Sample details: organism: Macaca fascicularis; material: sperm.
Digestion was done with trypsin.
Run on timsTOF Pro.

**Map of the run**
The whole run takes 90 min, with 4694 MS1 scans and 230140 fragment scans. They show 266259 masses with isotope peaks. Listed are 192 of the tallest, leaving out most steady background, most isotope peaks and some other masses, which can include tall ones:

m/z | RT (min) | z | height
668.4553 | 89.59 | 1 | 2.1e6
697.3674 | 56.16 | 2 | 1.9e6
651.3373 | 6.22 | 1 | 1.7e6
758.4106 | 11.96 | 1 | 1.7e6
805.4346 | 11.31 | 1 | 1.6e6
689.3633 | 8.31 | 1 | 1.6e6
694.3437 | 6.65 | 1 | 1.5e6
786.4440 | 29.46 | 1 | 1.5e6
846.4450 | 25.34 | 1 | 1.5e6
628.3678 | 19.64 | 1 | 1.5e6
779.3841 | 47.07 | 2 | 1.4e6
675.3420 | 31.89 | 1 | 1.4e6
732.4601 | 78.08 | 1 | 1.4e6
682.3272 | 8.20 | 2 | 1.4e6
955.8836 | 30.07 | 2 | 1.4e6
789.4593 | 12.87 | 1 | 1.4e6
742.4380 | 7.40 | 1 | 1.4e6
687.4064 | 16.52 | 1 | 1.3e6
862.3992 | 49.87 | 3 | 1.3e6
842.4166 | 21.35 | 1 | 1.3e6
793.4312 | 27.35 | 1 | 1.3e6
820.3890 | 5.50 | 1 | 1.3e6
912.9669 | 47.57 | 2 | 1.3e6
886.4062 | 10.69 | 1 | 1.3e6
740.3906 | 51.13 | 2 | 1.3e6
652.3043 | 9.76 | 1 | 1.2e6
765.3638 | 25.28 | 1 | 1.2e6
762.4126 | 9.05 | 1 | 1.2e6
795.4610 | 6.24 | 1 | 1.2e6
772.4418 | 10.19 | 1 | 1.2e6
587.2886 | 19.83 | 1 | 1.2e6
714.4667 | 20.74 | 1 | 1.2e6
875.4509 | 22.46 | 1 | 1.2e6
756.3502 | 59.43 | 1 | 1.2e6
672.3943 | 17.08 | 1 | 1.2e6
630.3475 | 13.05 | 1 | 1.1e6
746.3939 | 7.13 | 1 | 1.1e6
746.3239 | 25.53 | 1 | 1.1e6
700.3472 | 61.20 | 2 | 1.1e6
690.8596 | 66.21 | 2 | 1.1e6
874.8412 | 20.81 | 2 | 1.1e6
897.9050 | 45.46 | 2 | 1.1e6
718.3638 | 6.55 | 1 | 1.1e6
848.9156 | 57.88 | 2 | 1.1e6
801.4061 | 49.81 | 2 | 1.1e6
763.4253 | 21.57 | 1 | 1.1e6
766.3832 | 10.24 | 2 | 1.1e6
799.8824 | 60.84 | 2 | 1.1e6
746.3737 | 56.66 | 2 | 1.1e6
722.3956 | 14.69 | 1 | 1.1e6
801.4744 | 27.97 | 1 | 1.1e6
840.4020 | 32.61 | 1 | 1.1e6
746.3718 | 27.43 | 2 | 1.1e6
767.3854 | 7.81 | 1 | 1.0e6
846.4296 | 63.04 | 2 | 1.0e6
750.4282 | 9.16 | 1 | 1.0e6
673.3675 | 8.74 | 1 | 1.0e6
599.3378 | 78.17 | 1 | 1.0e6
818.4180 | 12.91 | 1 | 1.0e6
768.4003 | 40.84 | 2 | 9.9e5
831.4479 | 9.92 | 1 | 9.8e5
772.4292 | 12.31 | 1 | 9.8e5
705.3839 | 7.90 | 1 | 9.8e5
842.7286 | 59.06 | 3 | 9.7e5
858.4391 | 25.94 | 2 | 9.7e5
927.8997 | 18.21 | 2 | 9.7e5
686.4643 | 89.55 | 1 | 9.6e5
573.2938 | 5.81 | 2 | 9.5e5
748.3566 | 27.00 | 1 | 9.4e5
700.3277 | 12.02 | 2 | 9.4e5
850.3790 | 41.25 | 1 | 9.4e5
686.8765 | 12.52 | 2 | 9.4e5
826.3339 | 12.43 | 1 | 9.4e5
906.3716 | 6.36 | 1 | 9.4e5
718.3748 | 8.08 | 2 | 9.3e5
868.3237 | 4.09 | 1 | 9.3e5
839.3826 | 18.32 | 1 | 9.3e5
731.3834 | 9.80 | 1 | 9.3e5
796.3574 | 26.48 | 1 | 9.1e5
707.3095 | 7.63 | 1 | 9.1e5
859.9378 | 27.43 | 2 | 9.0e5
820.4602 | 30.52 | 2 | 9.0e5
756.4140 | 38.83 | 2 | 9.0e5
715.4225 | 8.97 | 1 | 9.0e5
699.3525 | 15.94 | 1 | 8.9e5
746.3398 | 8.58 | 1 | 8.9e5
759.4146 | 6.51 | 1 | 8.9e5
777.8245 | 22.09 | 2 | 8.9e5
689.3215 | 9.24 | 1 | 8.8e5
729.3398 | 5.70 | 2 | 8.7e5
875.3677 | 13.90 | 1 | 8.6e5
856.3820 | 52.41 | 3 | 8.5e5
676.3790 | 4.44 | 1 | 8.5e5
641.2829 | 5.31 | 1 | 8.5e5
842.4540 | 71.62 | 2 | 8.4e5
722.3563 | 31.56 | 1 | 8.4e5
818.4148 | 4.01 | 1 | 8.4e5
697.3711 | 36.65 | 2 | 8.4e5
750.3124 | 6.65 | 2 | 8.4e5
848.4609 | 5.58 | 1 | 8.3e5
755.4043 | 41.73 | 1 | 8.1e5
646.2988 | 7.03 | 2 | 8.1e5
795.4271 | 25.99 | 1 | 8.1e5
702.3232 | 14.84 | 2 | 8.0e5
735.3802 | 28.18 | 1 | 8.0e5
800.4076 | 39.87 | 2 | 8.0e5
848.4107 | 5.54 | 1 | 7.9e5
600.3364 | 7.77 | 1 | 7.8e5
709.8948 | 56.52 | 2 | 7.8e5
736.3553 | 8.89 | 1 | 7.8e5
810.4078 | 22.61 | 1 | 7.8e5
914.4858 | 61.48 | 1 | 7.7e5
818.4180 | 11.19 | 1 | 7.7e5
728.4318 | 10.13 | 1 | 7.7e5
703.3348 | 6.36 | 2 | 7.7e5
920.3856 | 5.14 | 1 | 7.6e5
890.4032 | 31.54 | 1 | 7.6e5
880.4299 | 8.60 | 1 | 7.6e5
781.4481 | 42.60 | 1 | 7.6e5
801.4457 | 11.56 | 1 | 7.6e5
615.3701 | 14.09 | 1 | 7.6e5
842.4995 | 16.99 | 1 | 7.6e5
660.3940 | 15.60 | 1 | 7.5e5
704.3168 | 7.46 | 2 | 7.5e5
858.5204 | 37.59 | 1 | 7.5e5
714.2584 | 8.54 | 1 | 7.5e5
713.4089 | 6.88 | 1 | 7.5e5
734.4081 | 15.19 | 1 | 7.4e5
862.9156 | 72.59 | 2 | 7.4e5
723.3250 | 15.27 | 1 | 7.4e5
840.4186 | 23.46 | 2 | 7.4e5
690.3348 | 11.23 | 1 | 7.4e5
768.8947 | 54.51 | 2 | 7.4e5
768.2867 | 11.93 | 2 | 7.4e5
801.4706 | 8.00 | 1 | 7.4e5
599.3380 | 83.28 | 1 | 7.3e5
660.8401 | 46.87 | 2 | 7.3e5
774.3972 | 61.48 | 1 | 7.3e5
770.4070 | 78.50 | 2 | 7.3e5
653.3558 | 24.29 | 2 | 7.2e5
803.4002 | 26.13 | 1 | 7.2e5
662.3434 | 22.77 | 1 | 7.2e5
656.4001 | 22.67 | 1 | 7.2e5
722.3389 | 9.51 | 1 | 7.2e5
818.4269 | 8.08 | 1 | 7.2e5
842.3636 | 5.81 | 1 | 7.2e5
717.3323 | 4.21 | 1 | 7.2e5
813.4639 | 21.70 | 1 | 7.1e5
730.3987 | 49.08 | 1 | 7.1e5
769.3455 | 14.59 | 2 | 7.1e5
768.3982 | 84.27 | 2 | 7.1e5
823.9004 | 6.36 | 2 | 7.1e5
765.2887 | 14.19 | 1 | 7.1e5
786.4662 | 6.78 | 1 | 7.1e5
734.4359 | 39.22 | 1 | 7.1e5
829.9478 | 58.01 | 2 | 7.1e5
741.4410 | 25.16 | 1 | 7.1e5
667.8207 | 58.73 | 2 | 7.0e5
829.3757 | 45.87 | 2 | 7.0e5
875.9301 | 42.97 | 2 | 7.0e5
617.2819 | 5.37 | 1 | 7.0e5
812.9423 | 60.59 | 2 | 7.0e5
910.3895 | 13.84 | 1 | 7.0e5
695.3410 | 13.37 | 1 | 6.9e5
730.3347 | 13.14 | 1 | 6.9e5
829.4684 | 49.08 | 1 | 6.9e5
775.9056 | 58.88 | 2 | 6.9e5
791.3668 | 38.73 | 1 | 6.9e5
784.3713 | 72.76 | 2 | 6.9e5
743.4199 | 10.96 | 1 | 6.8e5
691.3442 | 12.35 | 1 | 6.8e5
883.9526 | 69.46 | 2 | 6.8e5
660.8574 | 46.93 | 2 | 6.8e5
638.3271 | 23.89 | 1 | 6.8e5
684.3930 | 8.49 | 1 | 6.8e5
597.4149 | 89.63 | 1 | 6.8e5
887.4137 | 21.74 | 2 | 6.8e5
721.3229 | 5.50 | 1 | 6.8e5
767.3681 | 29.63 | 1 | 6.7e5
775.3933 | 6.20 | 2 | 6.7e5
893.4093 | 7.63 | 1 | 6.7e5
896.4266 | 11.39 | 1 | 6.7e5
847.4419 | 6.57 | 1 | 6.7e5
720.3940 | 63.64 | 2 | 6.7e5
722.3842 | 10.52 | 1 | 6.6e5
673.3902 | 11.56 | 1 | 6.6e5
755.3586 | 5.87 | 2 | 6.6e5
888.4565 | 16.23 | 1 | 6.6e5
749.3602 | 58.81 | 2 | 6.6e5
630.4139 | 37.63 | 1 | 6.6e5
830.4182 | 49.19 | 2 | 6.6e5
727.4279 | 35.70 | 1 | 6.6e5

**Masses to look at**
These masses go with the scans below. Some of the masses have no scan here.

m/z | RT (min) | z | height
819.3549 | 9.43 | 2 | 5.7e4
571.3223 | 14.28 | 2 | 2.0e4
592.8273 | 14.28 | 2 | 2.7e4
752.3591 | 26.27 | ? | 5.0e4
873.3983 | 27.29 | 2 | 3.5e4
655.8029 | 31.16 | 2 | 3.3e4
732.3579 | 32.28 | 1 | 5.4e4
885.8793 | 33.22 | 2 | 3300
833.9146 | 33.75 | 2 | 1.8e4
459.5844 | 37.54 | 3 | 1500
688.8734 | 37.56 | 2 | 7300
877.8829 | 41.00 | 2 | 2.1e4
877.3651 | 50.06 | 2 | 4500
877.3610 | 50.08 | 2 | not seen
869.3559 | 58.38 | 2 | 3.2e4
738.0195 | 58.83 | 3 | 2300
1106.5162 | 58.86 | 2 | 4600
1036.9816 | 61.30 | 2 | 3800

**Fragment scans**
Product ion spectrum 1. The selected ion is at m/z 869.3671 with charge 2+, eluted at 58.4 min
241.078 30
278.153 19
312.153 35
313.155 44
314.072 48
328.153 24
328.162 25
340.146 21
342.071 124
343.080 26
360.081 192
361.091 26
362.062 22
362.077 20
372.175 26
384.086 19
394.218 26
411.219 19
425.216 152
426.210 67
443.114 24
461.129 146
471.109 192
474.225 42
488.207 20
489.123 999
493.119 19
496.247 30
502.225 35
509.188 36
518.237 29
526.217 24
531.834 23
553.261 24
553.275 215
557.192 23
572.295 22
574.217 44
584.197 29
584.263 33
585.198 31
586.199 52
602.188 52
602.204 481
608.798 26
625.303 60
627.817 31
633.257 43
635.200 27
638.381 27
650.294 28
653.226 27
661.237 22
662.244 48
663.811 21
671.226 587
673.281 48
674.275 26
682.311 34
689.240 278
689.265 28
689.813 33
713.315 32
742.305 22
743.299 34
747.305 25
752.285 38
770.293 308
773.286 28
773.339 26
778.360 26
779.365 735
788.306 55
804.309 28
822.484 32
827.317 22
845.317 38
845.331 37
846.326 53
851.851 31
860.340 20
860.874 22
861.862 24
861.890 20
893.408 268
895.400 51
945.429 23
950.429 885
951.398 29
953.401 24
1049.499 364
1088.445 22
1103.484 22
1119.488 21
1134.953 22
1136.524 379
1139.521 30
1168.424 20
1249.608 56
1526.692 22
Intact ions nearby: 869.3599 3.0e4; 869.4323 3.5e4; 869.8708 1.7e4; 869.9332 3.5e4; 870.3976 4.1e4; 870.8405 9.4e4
Peak labels: [(489.123, "b4"), (950.429, "y9"), (779.365, "y7"), (671.226, "b6-H2O"), (602.204, "b5"), (1136.524, "y11"), (1049.499, "y10"), (770.293, "b7-H2O"), (689.240, "b6"), (893.408, "y8"), (553.275, "y5"), (471.109, "b4-H2O"), (360.081, "b3"), (425.216, "y3"), (461.129, "a4"), (342.071, "b3-H2O"), (625.303, "y12²⁺"), (1249.608, "y12"), (788.306, "b7"), (845.331, "b8"), (502.225, "internal PEGAF"), (682.311, "y6"), (496.247, "y4"), (584.197, "b5-H2O"), (372.175, "internal EEL"), (661.237, "a6"), (827.317, "b8-H2O"), (1119.488, "y11-NH3"), (1168.424, "b11-NH3"), (278.153, "y2")]
Leading candidate: C[Pyro-carbamidomethyl]SEELSVGNPEGAFMK (more likely than not)

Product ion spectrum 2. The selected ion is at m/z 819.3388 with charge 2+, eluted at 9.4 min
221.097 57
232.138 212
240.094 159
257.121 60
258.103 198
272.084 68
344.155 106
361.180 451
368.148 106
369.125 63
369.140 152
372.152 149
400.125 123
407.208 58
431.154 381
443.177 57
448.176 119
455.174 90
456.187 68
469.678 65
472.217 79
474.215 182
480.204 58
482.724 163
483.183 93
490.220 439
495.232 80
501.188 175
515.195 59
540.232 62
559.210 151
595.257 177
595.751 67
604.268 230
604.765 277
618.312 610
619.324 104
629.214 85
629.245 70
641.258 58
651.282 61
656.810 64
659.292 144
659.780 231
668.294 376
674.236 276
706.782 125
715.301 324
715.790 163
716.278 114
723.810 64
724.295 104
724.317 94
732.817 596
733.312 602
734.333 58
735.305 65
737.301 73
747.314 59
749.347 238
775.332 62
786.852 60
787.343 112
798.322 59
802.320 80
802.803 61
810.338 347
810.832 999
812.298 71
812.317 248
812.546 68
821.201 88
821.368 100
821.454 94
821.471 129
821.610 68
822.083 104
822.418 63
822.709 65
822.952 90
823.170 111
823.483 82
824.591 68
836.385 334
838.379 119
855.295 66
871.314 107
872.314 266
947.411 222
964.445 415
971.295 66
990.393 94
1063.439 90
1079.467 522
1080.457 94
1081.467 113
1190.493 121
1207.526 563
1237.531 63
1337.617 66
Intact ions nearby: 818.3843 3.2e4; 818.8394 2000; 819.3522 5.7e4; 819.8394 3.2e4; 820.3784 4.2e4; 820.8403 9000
Peak labels: [(810.832, "precursor-NH3²⁺"), (618.312, "y5"), (732.817, "y12²⁺"), (1207.526, "y10"), (1079.467, "y9"), (361.180, "y3"), (490.220, "y4"), (964.445, "y8"), (431.154, "b3"), (668.294, "y11²⁺"), (810.338, "precursor-H2O²⁺"), (836.385, "y7"), (604.765, "y10²⁺ 13C"), (674.236, "b5"), (872.314, "b7-NH3"), (749.347, "y6"), (659.780, "y11-NH3²⁺"), (604.268, "y10²⁺"), (947.411, "y8-NH3"), (232.138, "y2"), (474.215, "y8-NH3²⁺"), (595.257, "y10-H2O²⁺"), (501.188, "internal EQQD"), (482.724, "y8²⁺"), (559.210, "b4"), (659.292, "y11-H2O²⁺"), (1190.493, "y10-NH3"), (871.314, "b7-H2O"), (344.155, "y3-NH3"), (724.295, "y12-NH3²⁺"), (724.317, "y12-H2O²⁺ 13C"), (472.217, "y4-H2O"), (595.751, "y10-NH3²⁺"), (723.810, "y12-H2O²⁺"), (540.232, "y9²⁺"), (257.121, "internal QQ")]
Leading candidate: [Acetyl]-MEQQDQSMKEEGR (almost certain)

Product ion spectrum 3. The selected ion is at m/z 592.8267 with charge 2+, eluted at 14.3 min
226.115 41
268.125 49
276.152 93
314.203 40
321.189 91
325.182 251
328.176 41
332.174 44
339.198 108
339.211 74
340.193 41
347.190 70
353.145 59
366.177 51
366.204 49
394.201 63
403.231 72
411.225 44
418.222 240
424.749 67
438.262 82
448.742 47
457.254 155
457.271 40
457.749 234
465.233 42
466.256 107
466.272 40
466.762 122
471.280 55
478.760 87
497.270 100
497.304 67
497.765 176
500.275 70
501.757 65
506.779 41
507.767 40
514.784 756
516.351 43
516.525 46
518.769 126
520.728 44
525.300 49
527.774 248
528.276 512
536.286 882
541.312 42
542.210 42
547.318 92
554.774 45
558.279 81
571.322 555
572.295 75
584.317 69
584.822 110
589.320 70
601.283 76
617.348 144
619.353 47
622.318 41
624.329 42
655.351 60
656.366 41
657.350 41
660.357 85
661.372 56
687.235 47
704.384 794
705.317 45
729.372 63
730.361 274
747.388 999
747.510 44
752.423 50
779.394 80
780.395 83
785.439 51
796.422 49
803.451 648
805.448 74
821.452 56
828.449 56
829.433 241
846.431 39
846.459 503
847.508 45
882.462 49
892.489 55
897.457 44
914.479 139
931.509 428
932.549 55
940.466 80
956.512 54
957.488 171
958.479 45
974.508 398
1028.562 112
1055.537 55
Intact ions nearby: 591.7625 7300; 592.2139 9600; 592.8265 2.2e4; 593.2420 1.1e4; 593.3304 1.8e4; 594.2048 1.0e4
Peak labels: [(747.388, "y7"), (536.286, "y10²⁺"), (571.322, "y5-H2O"), (846.459, "y8"), (974.508, "y9"), (730.361, "y7-NH3"), (325.182, "internal PQV"), (527.774, "y10-NH3²⁺"), (829.433, "y8-NH3"), (418.222, "y4"), (957.488, "y9-NH3"), (339.198, "b3"), (276.152, "y2"), (321.189, "b3-H2O"), (478.760, "y9-H2O²⁺"), (660.357, "y6"), (438.262, "b4"), (572.295, "y5-NH3"), (347.190, "y3"), (589.320, "y5"), (584.317, "precursor-NH3²⁺"), (497.304, "a5"), (729.372, "y7-H2O"), (821.452, "b8-NH3"), (828.449, "y8-H2O"), (892.489, "b9-NH3"), (956.512, "y9-H2O"), (525.300, "b5"), (411.225, "b8-NH3²⁺"), (226.115, "internal PQ")]
Leading candidate: LPQVSAK[Carbamyl]AAEK (highly likely)

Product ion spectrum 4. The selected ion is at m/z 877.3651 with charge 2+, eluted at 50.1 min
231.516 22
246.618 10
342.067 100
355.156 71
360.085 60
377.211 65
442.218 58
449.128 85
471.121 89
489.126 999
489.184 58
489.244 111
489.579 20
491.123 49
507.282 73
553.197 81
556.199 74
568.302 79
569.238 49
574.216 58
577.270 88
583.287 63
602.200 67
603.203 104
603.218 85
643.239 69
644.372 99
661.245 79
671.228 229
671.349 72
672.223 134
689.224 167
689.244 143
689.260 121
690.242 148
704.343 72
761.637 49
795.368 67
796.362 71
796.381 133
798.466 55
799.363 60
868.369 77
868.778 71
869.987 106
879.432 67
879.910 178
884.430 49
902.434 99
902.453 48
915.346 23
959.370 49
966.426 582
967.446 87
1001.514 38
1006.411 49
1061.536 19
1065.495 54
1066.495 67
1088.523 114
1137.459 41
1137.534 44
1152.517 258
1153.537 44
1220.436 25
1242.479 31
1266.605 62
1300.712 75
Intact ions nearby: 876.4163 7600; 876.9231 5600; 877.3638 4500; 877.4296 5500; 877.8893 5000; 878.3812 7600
Peak labels: [(489.126, "b4"), (966.426, "y9"), (1152.517, "y11"), (671.228, "b6-H2O"), (689.244, "b6"), (1088.523, "y11-CH4SO"), (342.067, "b3-H2O"), (902.434, "y9-CH4SO"), (471.121, "b4-H2O"), (661.245, "a6"), (868.369, "precursor-H2O²⁺"), (355.156, "internal PEGA"), (602.200, "b5"), (1066.495, "y10 13C"), (795.368, "y7"), (360.085, "b3"), (574.216, "a5"), (1065.495, "y10"), (959.370, "b9"), (1242.479, "b12")]
Leading candidate: C[Pyro-carbamidomethyl]SEELSVGNPEGAFM[Oxidation]K (about even)

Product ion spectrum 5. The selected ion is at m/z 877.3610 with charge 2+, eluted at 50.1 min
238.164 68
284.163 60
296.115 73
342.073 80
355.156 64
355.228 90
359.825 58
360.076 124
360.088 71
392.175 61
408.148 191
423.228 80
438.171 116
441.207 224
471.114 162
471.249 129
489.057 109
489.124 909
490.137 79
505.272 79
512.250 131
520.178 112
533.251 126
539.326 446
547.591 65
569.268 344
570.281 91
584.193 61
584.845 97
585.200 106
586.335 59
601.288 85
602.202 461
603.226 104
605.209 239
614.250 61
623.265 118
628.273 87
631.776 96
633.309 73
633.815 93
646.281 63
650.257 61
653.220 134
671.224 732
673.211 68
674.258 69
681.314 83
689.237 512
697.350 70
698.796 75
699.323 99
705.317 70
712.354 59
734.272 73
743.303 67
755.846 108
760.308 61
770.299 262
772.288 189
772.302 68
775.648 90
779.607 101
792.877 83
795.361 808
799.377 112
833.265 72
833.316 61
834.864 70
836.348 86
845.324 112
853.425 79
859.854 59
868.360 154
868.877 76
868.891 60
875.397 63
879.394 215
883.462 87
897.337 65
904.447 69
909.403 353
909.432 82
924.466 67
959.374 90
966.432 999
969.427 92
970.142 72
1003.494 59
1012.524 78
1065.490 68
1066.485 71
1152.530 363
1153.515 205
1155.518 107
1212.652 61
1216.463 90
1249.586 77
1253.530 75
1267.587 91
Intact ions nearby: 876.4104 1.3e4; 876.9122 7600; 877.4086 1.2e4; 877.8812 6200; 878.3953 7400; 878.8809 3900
Peak labels: [(966.432, "y9"), (489.124, "b4"), (795.361, "y7"), (671.224, "b6-H2O"), (689.237, "b6"), (602.202, "b5"), (1152.530, "y11"), (909.403, "y8"), (569.268, "y5"), (770.299, "b7-H2O"), (441.207, "y3"), (471.114, "b4-H2O"), (868.360, "precursor-H2O²⁺"), (512.250, "y4"), (533.251, "y10²⁺"), (845.324, "b8"), (633.815, "y12²⁺ 13C"), (959.374, "b9"), (342.073, "b3-H2O"), (505.272, "y5-CH4SO"), (633.309, "y12²⁺"), (360.088, "b3"), (1066.485, "y10 13C"), (1065.490, "y10"), (355.156, "internal PEGA"), (584.193, "b5-H2O")]
Leading candidate: C[Pyro-carbamidomethyl]SEELSVGNPEGAFM[Oxidation]K (more likely than not)

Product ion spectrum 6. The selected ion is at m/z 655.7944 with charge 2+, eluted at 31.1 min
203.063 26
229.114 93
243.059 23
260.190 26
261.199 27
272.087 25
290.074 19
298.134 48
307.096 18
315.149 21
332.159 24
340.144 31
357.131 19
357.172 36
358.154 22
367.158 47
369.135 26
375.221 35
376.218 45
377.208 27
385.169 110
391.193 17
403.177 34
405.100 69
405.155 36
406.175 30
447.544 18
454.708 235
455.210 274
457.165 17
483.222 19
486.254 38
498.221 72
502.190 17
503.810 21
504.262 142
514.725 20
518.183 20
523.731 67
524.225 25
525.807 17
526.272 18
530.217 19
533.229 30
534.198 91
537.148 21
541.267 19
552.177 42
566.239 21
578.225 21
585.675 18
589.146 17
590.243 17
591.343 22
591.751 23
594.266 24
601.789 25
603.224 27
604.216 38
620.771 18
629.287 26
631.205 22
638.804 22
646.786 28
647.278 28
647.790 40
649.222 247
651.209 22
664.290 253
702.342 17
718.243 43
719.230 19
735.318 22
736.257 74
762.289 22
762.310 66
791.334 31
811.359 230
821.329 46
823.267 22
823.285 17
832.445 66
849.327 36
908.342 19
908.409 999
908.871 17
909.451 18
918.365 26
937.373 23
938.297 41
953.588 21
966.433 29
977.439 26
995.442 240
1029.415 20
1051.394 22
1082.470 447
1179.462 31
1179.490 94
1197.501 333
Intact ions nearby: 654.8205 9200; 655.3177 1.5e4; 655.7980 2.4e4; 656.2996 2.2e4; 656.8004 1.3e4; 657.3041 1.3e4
Peak labels: [(908.409, "y7"), (1082.470, "y9"), (1197.501, "y10"), (664.290, "y5"), (649.222, "internal PFC[Carbamidomethyl]ED"), (995.442, "y8"), (454.708, "y7²⁺"), (811.359, "y6"), (504.262, "y4"), (385.169, "b4-H2O"), (1179.490, "y10-H2O"), (229.114, "b2"), (534.198, "internal PFC[Carbamidomethyl]E"), (498.221, "y8²⁺"), (405.100, "internal C[Carbamidomethyl]ED"), (762.310, "internal PFC[Carbamidomethyl]EDL"), (298.134, "b3-H2O"), (486.254, "y4-H2O"), (405.155, "internal PFC[Carbamidomethyl]"), (375.221, "y3"), (403.177, "b4"), (533.229, "y9-NH3²⁺"), (646.786, "precursor-H2O²⁺"), (647.278, "precursor-NH3²⁺"), (203.063, "internal DS"), (977.439, "y8-H2O"), (629.287, "b6-H2O"), (918.365, "b8-H2O"), (332.159, "internal SPF"), (1051.394, "b9"), (518.183, "internal C[Carbamidomethyl]EDL"), (590.243, "y10-H2O²⁺")]
Leading candidate: IDSSPFC[Carbamidomethyl]EDLK (almost certain)

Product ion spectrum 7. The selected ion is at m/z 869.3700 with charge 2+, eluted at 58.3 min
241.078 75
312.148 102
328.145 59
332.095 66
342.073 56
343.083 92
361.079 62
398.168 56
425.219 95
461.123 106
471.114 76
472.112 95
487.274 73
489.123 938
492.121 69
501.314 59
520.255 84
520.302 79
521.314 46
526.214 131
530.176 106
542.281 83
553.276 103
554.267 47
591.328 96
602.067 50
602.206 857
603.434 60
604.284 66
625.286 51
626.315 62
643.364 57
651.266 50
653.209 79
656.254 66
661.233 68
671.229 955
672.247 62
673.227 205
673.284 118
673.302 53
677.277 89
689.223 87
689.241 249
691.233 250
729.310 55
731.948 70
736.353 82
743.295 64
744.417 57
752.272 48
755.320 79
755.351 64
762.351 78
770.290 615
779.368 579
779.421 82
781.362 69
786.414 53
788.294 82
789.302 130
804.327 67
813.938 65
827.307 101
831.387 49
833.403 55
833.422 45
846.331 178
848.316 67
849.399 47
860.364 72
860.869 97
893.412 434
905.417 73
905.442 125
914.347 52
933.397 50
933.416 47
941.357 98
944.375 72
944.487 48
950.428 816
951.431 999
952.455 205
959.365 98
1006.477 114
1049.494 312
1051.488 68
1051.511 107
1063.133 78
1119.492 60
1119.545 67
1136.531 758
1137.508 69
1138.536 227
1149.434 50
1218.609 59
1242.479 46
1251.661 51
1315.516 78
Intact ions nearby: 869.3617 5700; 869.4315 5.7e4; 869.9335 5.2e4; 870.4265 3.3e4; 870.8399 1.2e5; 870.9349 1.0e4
Peak labels: [(671.229, "b6-H2O"), (489.123, "b4"), (602.206, "b5"), (950.428, "y9"), (1136.531, "y11"), (770.290, "b7-H2O"), (779.368, "y7"), (893.412, "y8"), (1049.494, "y10"), (689.241, "b6"), (553.276, "y5"), (827.307, "b8-H2O"), (941.357, "b9-H2O"), (959.365, "b9"), (860.869, "precursor-H2O²⁺ 13C"), (425.219, "y3"), (788.294, "b7"), (762.351, "y7-NH3"), (471.114, "b4-H2O"), (860.364, "precursor-H2O²⁺"), (1119.492, "y11-NH3"), (342.073, "b3-H2O"), (933.416, "y9-NH3"), (1242.479, "b12")]
Leading candidate: C[Pyro-carbamidomethyl]SEELSVGNPEGAFMK (more likely than not)

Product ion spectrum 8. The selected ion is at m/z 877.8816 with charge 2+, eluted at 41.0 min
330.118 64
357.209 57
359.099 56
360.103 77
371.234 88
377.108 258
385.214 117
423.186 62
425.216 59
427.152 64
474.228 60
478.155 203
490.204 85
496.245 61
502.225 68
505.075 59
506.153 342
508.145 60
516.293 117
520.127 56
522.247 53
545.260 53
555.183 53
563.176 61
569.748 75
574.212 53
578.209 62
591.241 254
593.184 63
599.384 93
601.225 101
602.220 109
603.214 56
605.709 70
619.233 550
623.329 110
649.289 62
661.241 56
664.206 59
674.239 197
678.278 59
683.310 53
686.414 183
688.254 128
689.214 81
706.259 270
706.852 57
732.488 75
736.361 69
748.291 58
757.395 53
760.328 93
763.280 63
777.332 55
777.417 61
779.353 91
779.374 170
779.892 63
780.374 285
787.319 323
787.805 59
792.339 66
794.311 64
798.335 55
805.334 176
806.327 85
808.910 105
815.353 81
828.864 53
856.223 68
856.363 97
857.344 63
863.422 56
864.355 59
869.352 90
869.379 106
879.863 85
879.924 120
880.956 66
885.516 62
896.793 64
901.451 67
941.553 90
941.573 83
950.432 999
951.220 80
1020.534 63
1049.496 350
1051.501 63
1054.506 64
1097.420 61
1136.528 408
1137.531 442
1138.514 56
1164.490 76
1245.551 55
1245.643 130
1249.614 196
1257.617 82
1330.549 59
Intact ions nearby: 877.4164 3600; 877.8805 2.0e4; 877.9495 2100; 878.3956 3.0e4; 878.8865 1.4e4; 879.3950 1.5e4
Peak labels: [(950.432, "y9"), (619.233, "b5"), (1137.531, "y11 13C"), (1136.528, "y11"), (1049.496, "y10"), (506.153, "b4"), (787.319, "b7-H2O"), (706.259, "b6"), (377.108, "b3"), (591.241, "a5"), (478.155, "a4"), (1249.614, "y12"), (805.334, "b7"), (779.374, "y7"), (688.254, "b6-H2O"), (869.379, "precursor-NH3²⁺"), (601.225, "b5-H2O"), (502.225, "internal PEGAF"), (1330.549, "b13"), (425.216, "y3"), (357.209, "internal LSVG"), (359.099, "b3-H2O"), (777.332, "a7")]
Leading candidate: C[Carbamidomethyl]SEELSVGNPEGAFMK (highly likely)

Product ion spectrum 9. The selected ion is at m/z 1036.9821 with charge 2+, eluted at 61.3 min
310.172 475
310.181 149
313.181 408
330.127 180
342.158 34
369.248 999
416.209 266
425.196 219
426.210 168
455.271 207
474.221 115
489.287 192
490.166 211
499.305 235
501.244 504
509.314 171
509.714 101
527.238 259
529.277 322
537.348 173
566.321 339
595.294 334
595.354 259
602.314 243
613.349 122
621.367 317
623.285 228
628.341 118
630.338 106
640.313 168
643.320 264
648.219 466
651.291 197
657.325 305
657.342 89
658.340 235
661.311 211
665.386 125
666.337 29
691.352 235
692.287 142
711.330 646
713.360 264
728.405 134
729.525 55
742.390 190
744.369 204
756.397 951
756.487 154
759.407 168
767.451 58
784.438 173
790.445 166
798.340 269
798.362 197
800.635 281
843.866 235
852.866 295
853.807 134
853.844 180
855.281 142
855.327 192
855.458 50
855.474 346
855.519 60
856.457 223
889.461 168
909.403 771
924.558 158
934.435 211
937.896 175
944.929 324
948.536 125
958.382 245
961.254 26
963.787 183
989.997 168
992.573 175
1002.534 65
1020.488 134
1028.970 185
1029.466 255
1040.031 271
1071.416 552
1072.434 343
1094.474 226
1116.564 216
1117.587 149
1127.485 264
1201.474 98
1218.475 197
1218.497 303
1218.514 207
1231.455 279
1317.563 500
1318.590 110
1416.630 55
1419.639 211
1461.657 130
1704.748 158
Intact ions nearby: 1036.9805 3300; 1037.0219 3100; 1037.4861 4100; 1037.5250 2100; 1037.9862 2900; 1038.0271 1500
Peak labels: [(369.248, "b4"), (756.397, "b7"), (909.403, "y15²⁺"), (1071.416, "y9"), (501.244, "internal IQC[Carbamidomethyl]V"), (1317.563, "y11"), (310.172, "y2"), (855.474, "b8"), (595.294, "y5"), (944.929, "y16²⁺"), (852.866, "y14²⁺"), (843.866, "y14-H2O²⁺"), (425.196, "y3"), (1116.564, "b10"), (1218.514, "y10"), (640.313, "b6-NH3"), (1704.748, "y14"), (728.405, "a7"), (1461.657, "b13-NH3"), (1201.474, "y10-NH3"), (657.342, "b6"), (1002.534, "b9"), (1416.630, "y12")]
Leading candidate: ALAIQC[Carbamidomethyl]VVFNC[Carbamidomethyl]SDGLDYK (almost certain)

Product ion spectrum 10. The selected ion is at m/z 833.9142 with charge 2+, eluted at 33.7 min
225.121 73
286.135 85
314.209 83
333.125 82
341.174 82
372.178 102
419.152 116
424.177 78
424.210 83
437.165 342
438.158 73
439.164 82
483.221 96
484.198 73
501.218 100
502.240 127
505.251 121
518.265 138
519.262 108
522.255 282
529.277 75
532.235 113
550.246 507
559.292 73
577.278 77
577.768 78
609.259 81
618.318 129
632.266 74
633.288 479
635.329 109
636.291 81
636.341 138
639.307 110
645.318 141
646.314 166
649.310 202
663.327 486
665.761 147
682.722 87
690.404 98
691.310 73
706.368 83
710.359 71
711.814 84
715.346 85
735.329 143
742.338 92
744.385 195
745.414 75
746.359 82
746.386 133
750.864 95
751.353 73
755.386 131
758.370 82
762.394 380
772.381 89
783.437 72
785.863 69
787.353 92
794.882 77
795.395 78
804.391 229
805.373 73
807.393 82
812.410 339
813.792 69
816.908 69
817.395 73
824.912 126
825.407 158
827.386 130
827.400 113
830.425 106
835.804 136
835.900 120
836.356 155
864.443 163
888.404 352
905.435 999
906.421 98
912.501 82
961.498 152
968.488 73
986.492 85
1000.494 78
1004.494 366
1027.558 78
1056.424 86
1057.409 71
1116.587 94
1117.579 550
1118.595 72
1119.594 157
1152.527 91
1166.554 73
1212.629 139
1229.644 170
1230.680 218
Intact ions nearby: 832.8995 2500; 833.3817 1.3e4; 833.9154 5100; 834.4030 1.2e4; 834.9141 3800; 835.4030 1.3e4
Peak labels: [(905.435, "y7"), (1117.579, "y9"), (550.246, "b5"), (663.327, "b6"), (633.288, "y5"), (762.394, "b7"), (1004.494, "y8"), (888.404, "y7-NH3"), (437.165, "b4"), (804.391, "y6"), (1230.680, "y10"), (744.385, "b7-H2O"), (825.407, "precursor-NH3²⁺"), (645.318, "b6-H2O"), (518.265, "y4"), (746.386, "y12-NH3²⁺"), (824.912, "precursor-H2O²⁺"), (419.152, "b4-H2O"), (532.235, "b5-H2O"), (635.329, "a6"), (787.353, "y6-NH3"), (986.492, "y8-H2O"), (559.292, "y9²⁺")]
Leading candidate: GTYDILVTK[Carbamyl]DNQTR (highly likely)

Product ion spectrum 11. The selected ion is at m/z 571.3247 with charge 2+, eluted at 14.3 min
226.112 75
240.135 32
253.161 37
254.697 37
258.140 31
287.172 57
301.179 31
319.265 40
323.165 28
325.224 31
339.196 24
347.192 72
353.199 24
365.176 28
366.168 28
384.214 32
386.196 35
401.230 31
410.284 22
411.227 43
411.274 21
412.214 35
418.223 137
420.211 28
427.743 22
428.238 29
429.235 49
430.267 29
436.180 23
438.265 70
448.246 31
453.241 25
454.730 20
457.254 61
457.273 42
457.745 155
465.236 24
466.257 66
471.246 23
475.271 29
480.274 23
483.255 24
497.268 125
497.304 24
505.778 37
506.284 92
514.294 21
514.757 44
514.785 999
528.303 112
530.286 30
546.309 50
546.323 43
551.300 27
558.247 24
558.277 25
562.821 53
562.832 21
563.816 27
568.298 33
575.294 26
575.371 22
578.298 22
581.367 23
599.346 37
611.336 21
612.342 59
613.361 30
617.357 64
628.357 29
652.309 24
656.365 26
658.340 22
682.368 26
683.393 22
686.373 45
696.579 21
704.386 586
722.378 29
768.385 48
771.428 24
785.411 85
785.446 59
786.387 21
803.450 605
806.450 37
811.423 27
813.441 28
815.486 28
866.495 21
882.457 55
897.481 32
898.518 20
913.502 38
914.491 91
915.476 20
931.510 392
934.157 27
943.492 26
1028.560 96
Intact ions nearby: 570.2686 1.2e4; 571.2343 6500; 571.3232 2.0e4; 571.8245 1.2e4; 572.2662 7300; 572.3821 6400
Compared with scan 3, this peptide measures about 43.00 Da lighter. Shared peaks include that scan's b3, b4, y3 and y4. Shifted by that mass: scan 3's y5 to 546.323, y6 to 617.357, y7 to 704.386, y8 to 803.450, y9 to 931.510.
Peak labels: [(514.785, "y10²⁺"), (803.450, "y8"), (704.386, "y7"), (931.510, "y9"), (457.745, "y9-NH3²⁺"), (418.223, "y4"), (528.303, "y5-H2O"), (1028.560, "y10"), (914.491, "y9-NH3"), (347.192, "y3"), (438.265, "b4"), (466.257, "y9²⁺"), (617.357, "y6"), (457.254, "y9-H2O²⁺"), (785.446, "y8-H2O"), (562.821, "precursor-NH3²⁺"), (686.373, "y7-H2O"), (546.323, "y5"), (913.502, "y9-H2O"), (599.346, "y6-H2O"), (505.778, "y10-H2O²⁺"), (386.196, "internal QVSA"), (412.214, "internal PQVS"), (258.140, "y2-H2O"), (339.196, "b3"), (866.495, "b9")]
Leading candidate: LPQVSAKAAEK (almost certain)

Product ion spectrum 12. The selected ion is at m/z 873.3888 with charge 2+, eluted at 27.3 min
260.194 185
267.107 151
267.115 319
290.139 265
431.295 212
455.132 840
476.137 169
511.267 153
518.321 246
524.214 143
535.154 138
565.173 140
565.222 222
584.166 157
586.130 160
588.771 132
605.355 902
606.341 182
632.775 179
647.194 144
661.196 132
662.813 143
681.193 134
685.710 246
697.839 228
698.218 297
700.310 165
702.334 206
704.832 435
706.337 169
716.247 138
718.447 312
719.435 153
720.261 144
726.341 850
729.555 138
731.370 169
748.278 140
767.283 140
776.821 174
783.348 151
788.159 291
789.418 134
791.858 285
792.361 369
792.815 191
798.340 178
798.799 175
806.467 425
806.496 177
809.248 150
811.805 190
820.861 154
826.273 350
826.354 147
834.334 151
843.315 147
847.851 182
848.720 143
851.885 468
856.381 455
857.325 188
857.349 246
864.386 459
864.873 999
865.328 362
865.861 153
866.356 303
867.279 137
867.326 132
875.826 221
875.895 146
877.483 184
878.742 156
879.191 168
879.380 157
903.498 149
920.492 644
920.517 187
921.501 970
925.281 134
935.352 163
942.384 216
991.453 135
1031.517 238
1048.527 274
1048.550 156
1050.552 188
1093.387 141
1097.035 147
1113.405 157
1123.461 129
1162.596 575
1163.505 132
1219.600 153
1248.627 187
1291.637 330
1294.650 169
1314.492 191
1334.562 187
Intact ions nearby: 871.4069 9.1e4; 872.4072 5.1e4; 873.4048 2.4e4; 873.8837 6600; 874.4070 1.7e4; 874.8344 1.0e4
Peak labels: [(864.873, "precursor-NH3²⁺"), (605.355, "y5"), (726.341, "y12²⁺"), (455.132, "b3"), (920.492, "y8"), (1162.596, "y10"), (864.386, "precursor-H2O²⁺"), (792.361, "y13²⁺ 13C"), (826.273, "b6"), (1291.637, "y11"), (267.115, "a2"), (718.447, "y6"), (698.218, "b5"), (791.858, "y13²⁺"), (518.321, "y4"), (1031.517, "y9-NH3"), (431.295, "y3"), (260.194, "y2"), (1048.550, "y9"), (783.348, "y13-NH3²⁺"), (809.248, "b6-NH3"), (681.193, "b5-NH3")]
Leading candidate: YMC[Carbamidomethyl]ENQDSISSK[Carbamyl]LK (highly likely)

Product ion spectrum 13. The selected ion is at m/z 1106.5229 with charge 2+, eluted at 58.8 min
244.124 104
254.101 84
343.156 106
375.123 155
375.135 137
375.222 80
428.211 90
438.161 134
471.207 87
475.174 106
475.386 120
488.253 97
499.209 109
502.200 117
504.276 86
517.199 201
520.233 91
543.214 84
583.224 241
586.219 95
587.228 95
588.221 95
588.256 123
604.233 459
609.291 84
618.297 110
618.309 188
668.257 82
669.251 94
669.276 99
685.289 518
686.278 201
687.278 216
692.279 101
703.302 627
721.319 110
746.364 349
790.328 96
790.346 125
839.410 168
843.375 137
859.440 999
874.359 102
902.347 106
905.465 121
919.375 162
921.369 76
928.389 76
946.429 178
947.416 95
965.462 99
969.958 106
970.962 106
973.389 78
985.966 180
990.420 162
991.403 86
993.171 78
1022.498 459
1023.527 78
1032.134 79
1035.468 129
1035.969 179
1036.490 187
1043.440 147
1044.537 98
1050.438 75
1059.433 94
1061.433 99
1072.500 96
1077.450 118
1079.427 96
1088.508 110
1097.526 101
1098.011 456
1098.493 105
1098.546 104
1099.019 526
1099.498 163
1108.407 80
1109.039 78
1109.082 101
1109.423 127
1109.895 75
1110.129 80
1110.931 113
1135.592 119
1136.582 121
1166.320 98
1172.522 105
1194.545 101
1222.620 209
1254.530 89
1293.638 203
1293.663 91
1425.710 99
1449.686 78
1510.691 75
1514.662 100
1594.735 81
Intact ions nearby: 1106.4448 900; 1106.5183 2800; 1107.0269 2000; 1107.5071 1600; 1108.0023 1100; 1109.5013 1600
Peak labels: [(859.440, "y7"), (703.302, "b7"), (685.289, "b7-H2O"), (604.233, "b6"), (1022.498, "y8"), (1098.011, "precursor-NH3²⁺"), (746.364, "y6"), (1222.620, "y10"), (517.199, "b5"), (686.278, "b7-NH3"), (618.309, "y5"), (1035.969, "y18²⁺ 13C"), (839.410, "y15-H2O²⁺"), (919.375, "b9"), (990.420, "b10"), (1035.468, "y18²⁺"), (790.346, "b8"), (905.465, "y16²⁺"), (1135.592, "y9"), (1077.450, "b11"), (902.347, "b9-NH3"), (969.958, "y17²⁺"), (1172.522, "b12-H2O"), (244.124, "y2-H2O"), (1097.526, "precursor-H2O²⁺"), (586.219, "b6-H2O"), (1059.433, "b11-H2O"), (520.233, "internal YLQD"), (1293.663, "y11"), (1594.735, "b15"), (375.222, "y3"), (973.389, "b10-NH3"), (1449.686, "b14-NH3")]
Leading candidate: AAMENSVSEASLYLQDQLDK (almost certain)

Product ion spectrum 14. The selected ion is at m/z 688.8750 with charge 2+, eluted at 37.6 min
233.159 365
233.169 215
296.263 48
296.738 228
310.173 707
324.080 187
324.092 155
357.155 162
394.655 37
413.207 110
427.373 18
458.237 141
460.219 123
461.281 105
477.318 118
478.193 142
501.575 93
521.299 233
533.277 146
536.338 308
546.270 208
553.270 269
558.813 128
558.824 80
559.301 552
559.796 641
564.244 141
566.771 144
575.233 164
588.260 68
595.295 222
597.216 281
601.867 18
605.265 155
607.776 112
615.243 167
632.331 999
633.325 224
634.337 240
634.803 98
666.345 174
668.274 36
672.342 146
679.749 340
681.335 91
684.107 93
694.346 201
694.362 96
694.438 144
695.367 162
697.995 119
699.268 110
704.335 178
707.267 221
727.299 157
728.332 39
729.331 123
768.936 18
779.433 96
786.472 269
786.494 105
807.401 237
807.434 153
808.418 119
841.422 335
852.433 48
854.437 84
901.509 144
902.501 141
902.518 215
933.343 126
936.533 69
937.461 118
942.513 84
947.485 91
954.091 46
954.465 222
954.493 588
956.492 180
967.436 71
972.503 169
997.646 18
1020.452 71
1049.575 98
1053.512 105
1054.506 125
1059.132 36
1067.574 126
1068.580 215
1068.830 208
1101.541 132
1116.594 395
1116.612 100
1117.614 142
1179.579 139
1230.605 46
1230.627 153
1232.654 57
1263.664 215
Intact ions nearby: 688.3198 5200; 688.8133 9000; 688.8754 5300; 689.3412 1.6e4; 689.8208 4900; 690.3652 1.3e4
Peak labels: [(632.331, "y10²⁺"), (310.173, "y2"), (954.493, "b8"), (841.422, "b7"), (536.338, "y4"), (233.169, "a2"), (1263.664, "y10"), (1230.627, "b10"), (901.509, "y7"), (478.193, "internal FSQD"), (458.237, "b4-H2O"), (558.813, "y9²⁺"), (1067.574, "b9"), (477.318, "internal HLLI"), (937.461, "b8-NH3"), (786.494, "y6"), (1116.612, "y9"), (1049.575, "b9-H2O"), (728.332, "b6")]
Leading candidate: LFSQDHLLIYK (almost certain)

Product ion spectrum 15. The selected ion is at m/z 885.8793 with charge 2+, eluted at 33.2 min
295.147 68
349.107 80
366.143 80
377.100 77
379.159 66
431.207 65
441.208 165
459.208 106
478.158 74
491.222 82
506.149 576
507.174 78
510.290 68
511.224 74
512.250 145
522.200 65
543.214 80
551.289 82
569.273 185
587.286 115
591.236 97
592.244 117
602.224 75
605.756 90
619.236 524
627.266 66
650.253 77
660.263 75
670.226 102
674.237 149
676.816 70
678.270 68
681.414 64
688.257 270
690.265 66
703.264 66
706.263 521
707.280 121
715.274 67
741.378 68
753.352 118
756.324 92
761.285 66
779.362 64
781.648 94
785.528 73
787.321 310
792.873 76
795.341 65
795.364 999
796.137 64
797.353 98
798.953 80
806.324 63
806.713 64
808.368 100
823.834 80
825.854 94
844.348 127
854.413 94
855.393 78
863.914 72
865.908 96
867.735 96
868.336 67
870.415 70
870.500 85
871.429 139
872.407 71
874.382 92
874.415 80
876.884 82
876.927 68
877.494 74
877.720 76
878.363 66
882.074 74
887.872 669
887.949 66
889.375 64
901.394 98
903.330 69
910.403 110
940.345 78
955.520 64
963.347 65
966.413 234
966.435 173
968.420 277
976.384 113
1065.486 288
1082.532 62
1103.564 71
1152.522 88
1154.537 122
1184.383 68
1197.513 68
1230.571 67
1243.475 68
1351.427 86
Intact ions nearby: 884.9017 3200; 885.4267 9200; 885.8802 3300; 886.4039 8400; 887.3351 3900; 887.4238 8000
Compared with scan 8, this peptide measures about 16.00 Da heavier. Shared peaks include scan 8's b4, b5 and b6. Shifted by that mass: scan 8's y3 to 441.208, y7 to 795.364, y9 to 966.435, y10 to 1065.486, y11 to 1152.522.
Peak labels: [(795.364, "y7"), (506.149, "b4"), (619.236, "b5"), (706.263, "b6"), (787.321, "b7-H2O"), (1065.486, "y10"), (688.257, "b6-H2O"), (569.273, "y5"), (966.435, "y9"), (441.208, "y3"), (512.250, "y4"), (844.348, "b8-H2O"), (753.352, "y14-H2O²⁺"), (976.384, "b9"), (459.208, "internal SEEL"), (797.353, "y15-NH3²⁺"), (591.236, "a5"), (1152.522, "y11"), (876.884, "precursor-H2O²⁺"), (366.143, "internal AFM[Oxidation]"), (478.158, "a4"), (678.270, "a6")]
Leading candidate: C[Carbamidomethyl]SEELSVGNPEGAFM[Oxidation]K (highly likely)

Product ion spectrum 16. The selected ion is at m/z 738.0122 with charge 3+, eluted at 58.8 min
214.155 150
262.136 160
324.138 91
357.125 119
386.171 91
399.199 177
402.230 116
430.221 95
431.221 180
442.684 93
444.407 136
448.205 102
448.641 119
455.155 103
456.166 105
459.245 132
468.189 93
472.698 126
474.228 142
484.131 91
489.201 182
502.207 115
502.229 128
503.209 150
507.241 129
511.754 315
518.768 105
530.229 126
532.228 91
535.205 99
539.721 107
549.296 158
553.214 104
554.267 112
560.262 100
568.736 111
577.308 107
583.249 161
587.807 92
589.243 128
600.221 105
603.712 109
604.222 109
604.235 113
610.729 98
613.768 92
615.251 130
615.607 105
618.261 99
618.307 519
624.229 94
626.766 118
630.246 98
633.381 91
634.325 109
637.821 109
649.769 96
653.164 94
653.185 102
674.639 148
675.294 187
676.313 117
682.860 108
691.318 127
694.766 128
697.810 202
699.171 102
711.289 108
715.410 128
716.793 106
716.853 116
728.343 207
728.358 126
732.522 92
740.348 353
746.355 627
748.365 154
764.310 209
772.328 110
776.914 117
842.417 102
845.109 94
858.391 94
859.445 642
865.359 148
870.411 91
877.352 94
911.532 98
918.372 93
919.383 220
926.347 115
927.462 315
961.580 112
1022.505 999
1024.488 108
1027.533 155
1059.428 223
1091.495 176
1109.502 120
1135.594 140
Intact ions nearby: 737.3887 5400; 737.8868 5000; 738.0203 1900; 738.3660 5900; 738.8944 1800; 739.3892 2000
The same neutral mass as scan 13, in a different charge state and at about the same time. The peaks in common include scan 13's b6, b9, y5, y6, y7, y8 and y9.
Peak labels: [(1022.505, "y8"), (859.445, "y7"), (746.355, "y6"), (618.307, "y5"), (511.754, "y8²⁺"), (1059.428, "b11-H2O"), (919.383, "b9"), (262.136, "y2"), (1135.594, "y9"), (728.358, "y6-H2O"), (604.235, "b6"), (772.328, "b8-H2O"), (842.417, "y7-NH3"), (430.221, "y7²⁺")]
Leading candidate: AAMENSVSEASLYLQDQLDK (highly likely)

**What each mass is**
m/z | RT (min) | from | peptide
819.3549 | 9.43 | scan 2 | [Acetyl]-MEQQDQSMKEEGR
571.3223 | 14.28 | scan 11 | LPQVSAKAAEK
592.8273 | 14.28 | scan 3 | LPQVSAK[Carbamyl]AAEK
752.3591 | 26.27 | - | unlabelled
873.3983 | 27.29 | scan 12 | YMC[Carbamidomethyl]ENQDSISSK[Carbamyl]LK
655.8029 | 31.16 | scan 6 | IDSSPFC[Carbamidomethyl]EDLK
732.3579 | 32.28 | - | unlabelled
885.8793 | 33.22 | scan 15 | C[Carbamidomethyl]SEELSVGNPEGAFM[Oxidation]K
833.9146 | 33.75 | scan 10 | GTYDILVTK[Carbamyl]DNQTR
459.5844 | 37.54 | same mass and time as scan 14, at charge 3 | LFSQDHLLIYK
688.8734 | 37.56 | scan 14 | LFSQDHLLIYK
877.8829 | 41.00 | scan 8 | C[Carbamidomethyl]SEELSVGNPEGAFMK
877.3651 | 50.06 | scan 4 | C[Pyro-carbamidomethyl]SEELSVGNPEGAFM[Oxidation]K (only a guess)
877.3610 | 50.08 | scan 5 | C[Pyro-carbamidomethyl]SEELSVGNPEGAFM[Oxidation]K (uncertain)
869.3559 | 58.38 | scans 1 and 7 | C[Pyro-carbamidomethyl]SEELSVGNPEGAFMK (uncertain)
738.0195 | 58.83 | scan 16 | AAMENSVSEASLYLQDQLDK
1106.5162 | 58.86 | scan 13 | AAMENSVSEASLYLQDQLDK
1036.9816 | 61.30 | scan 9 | ALAIQC[Carbamidomethyl]VVFNC[Carbamidomethyl]SDGLDYK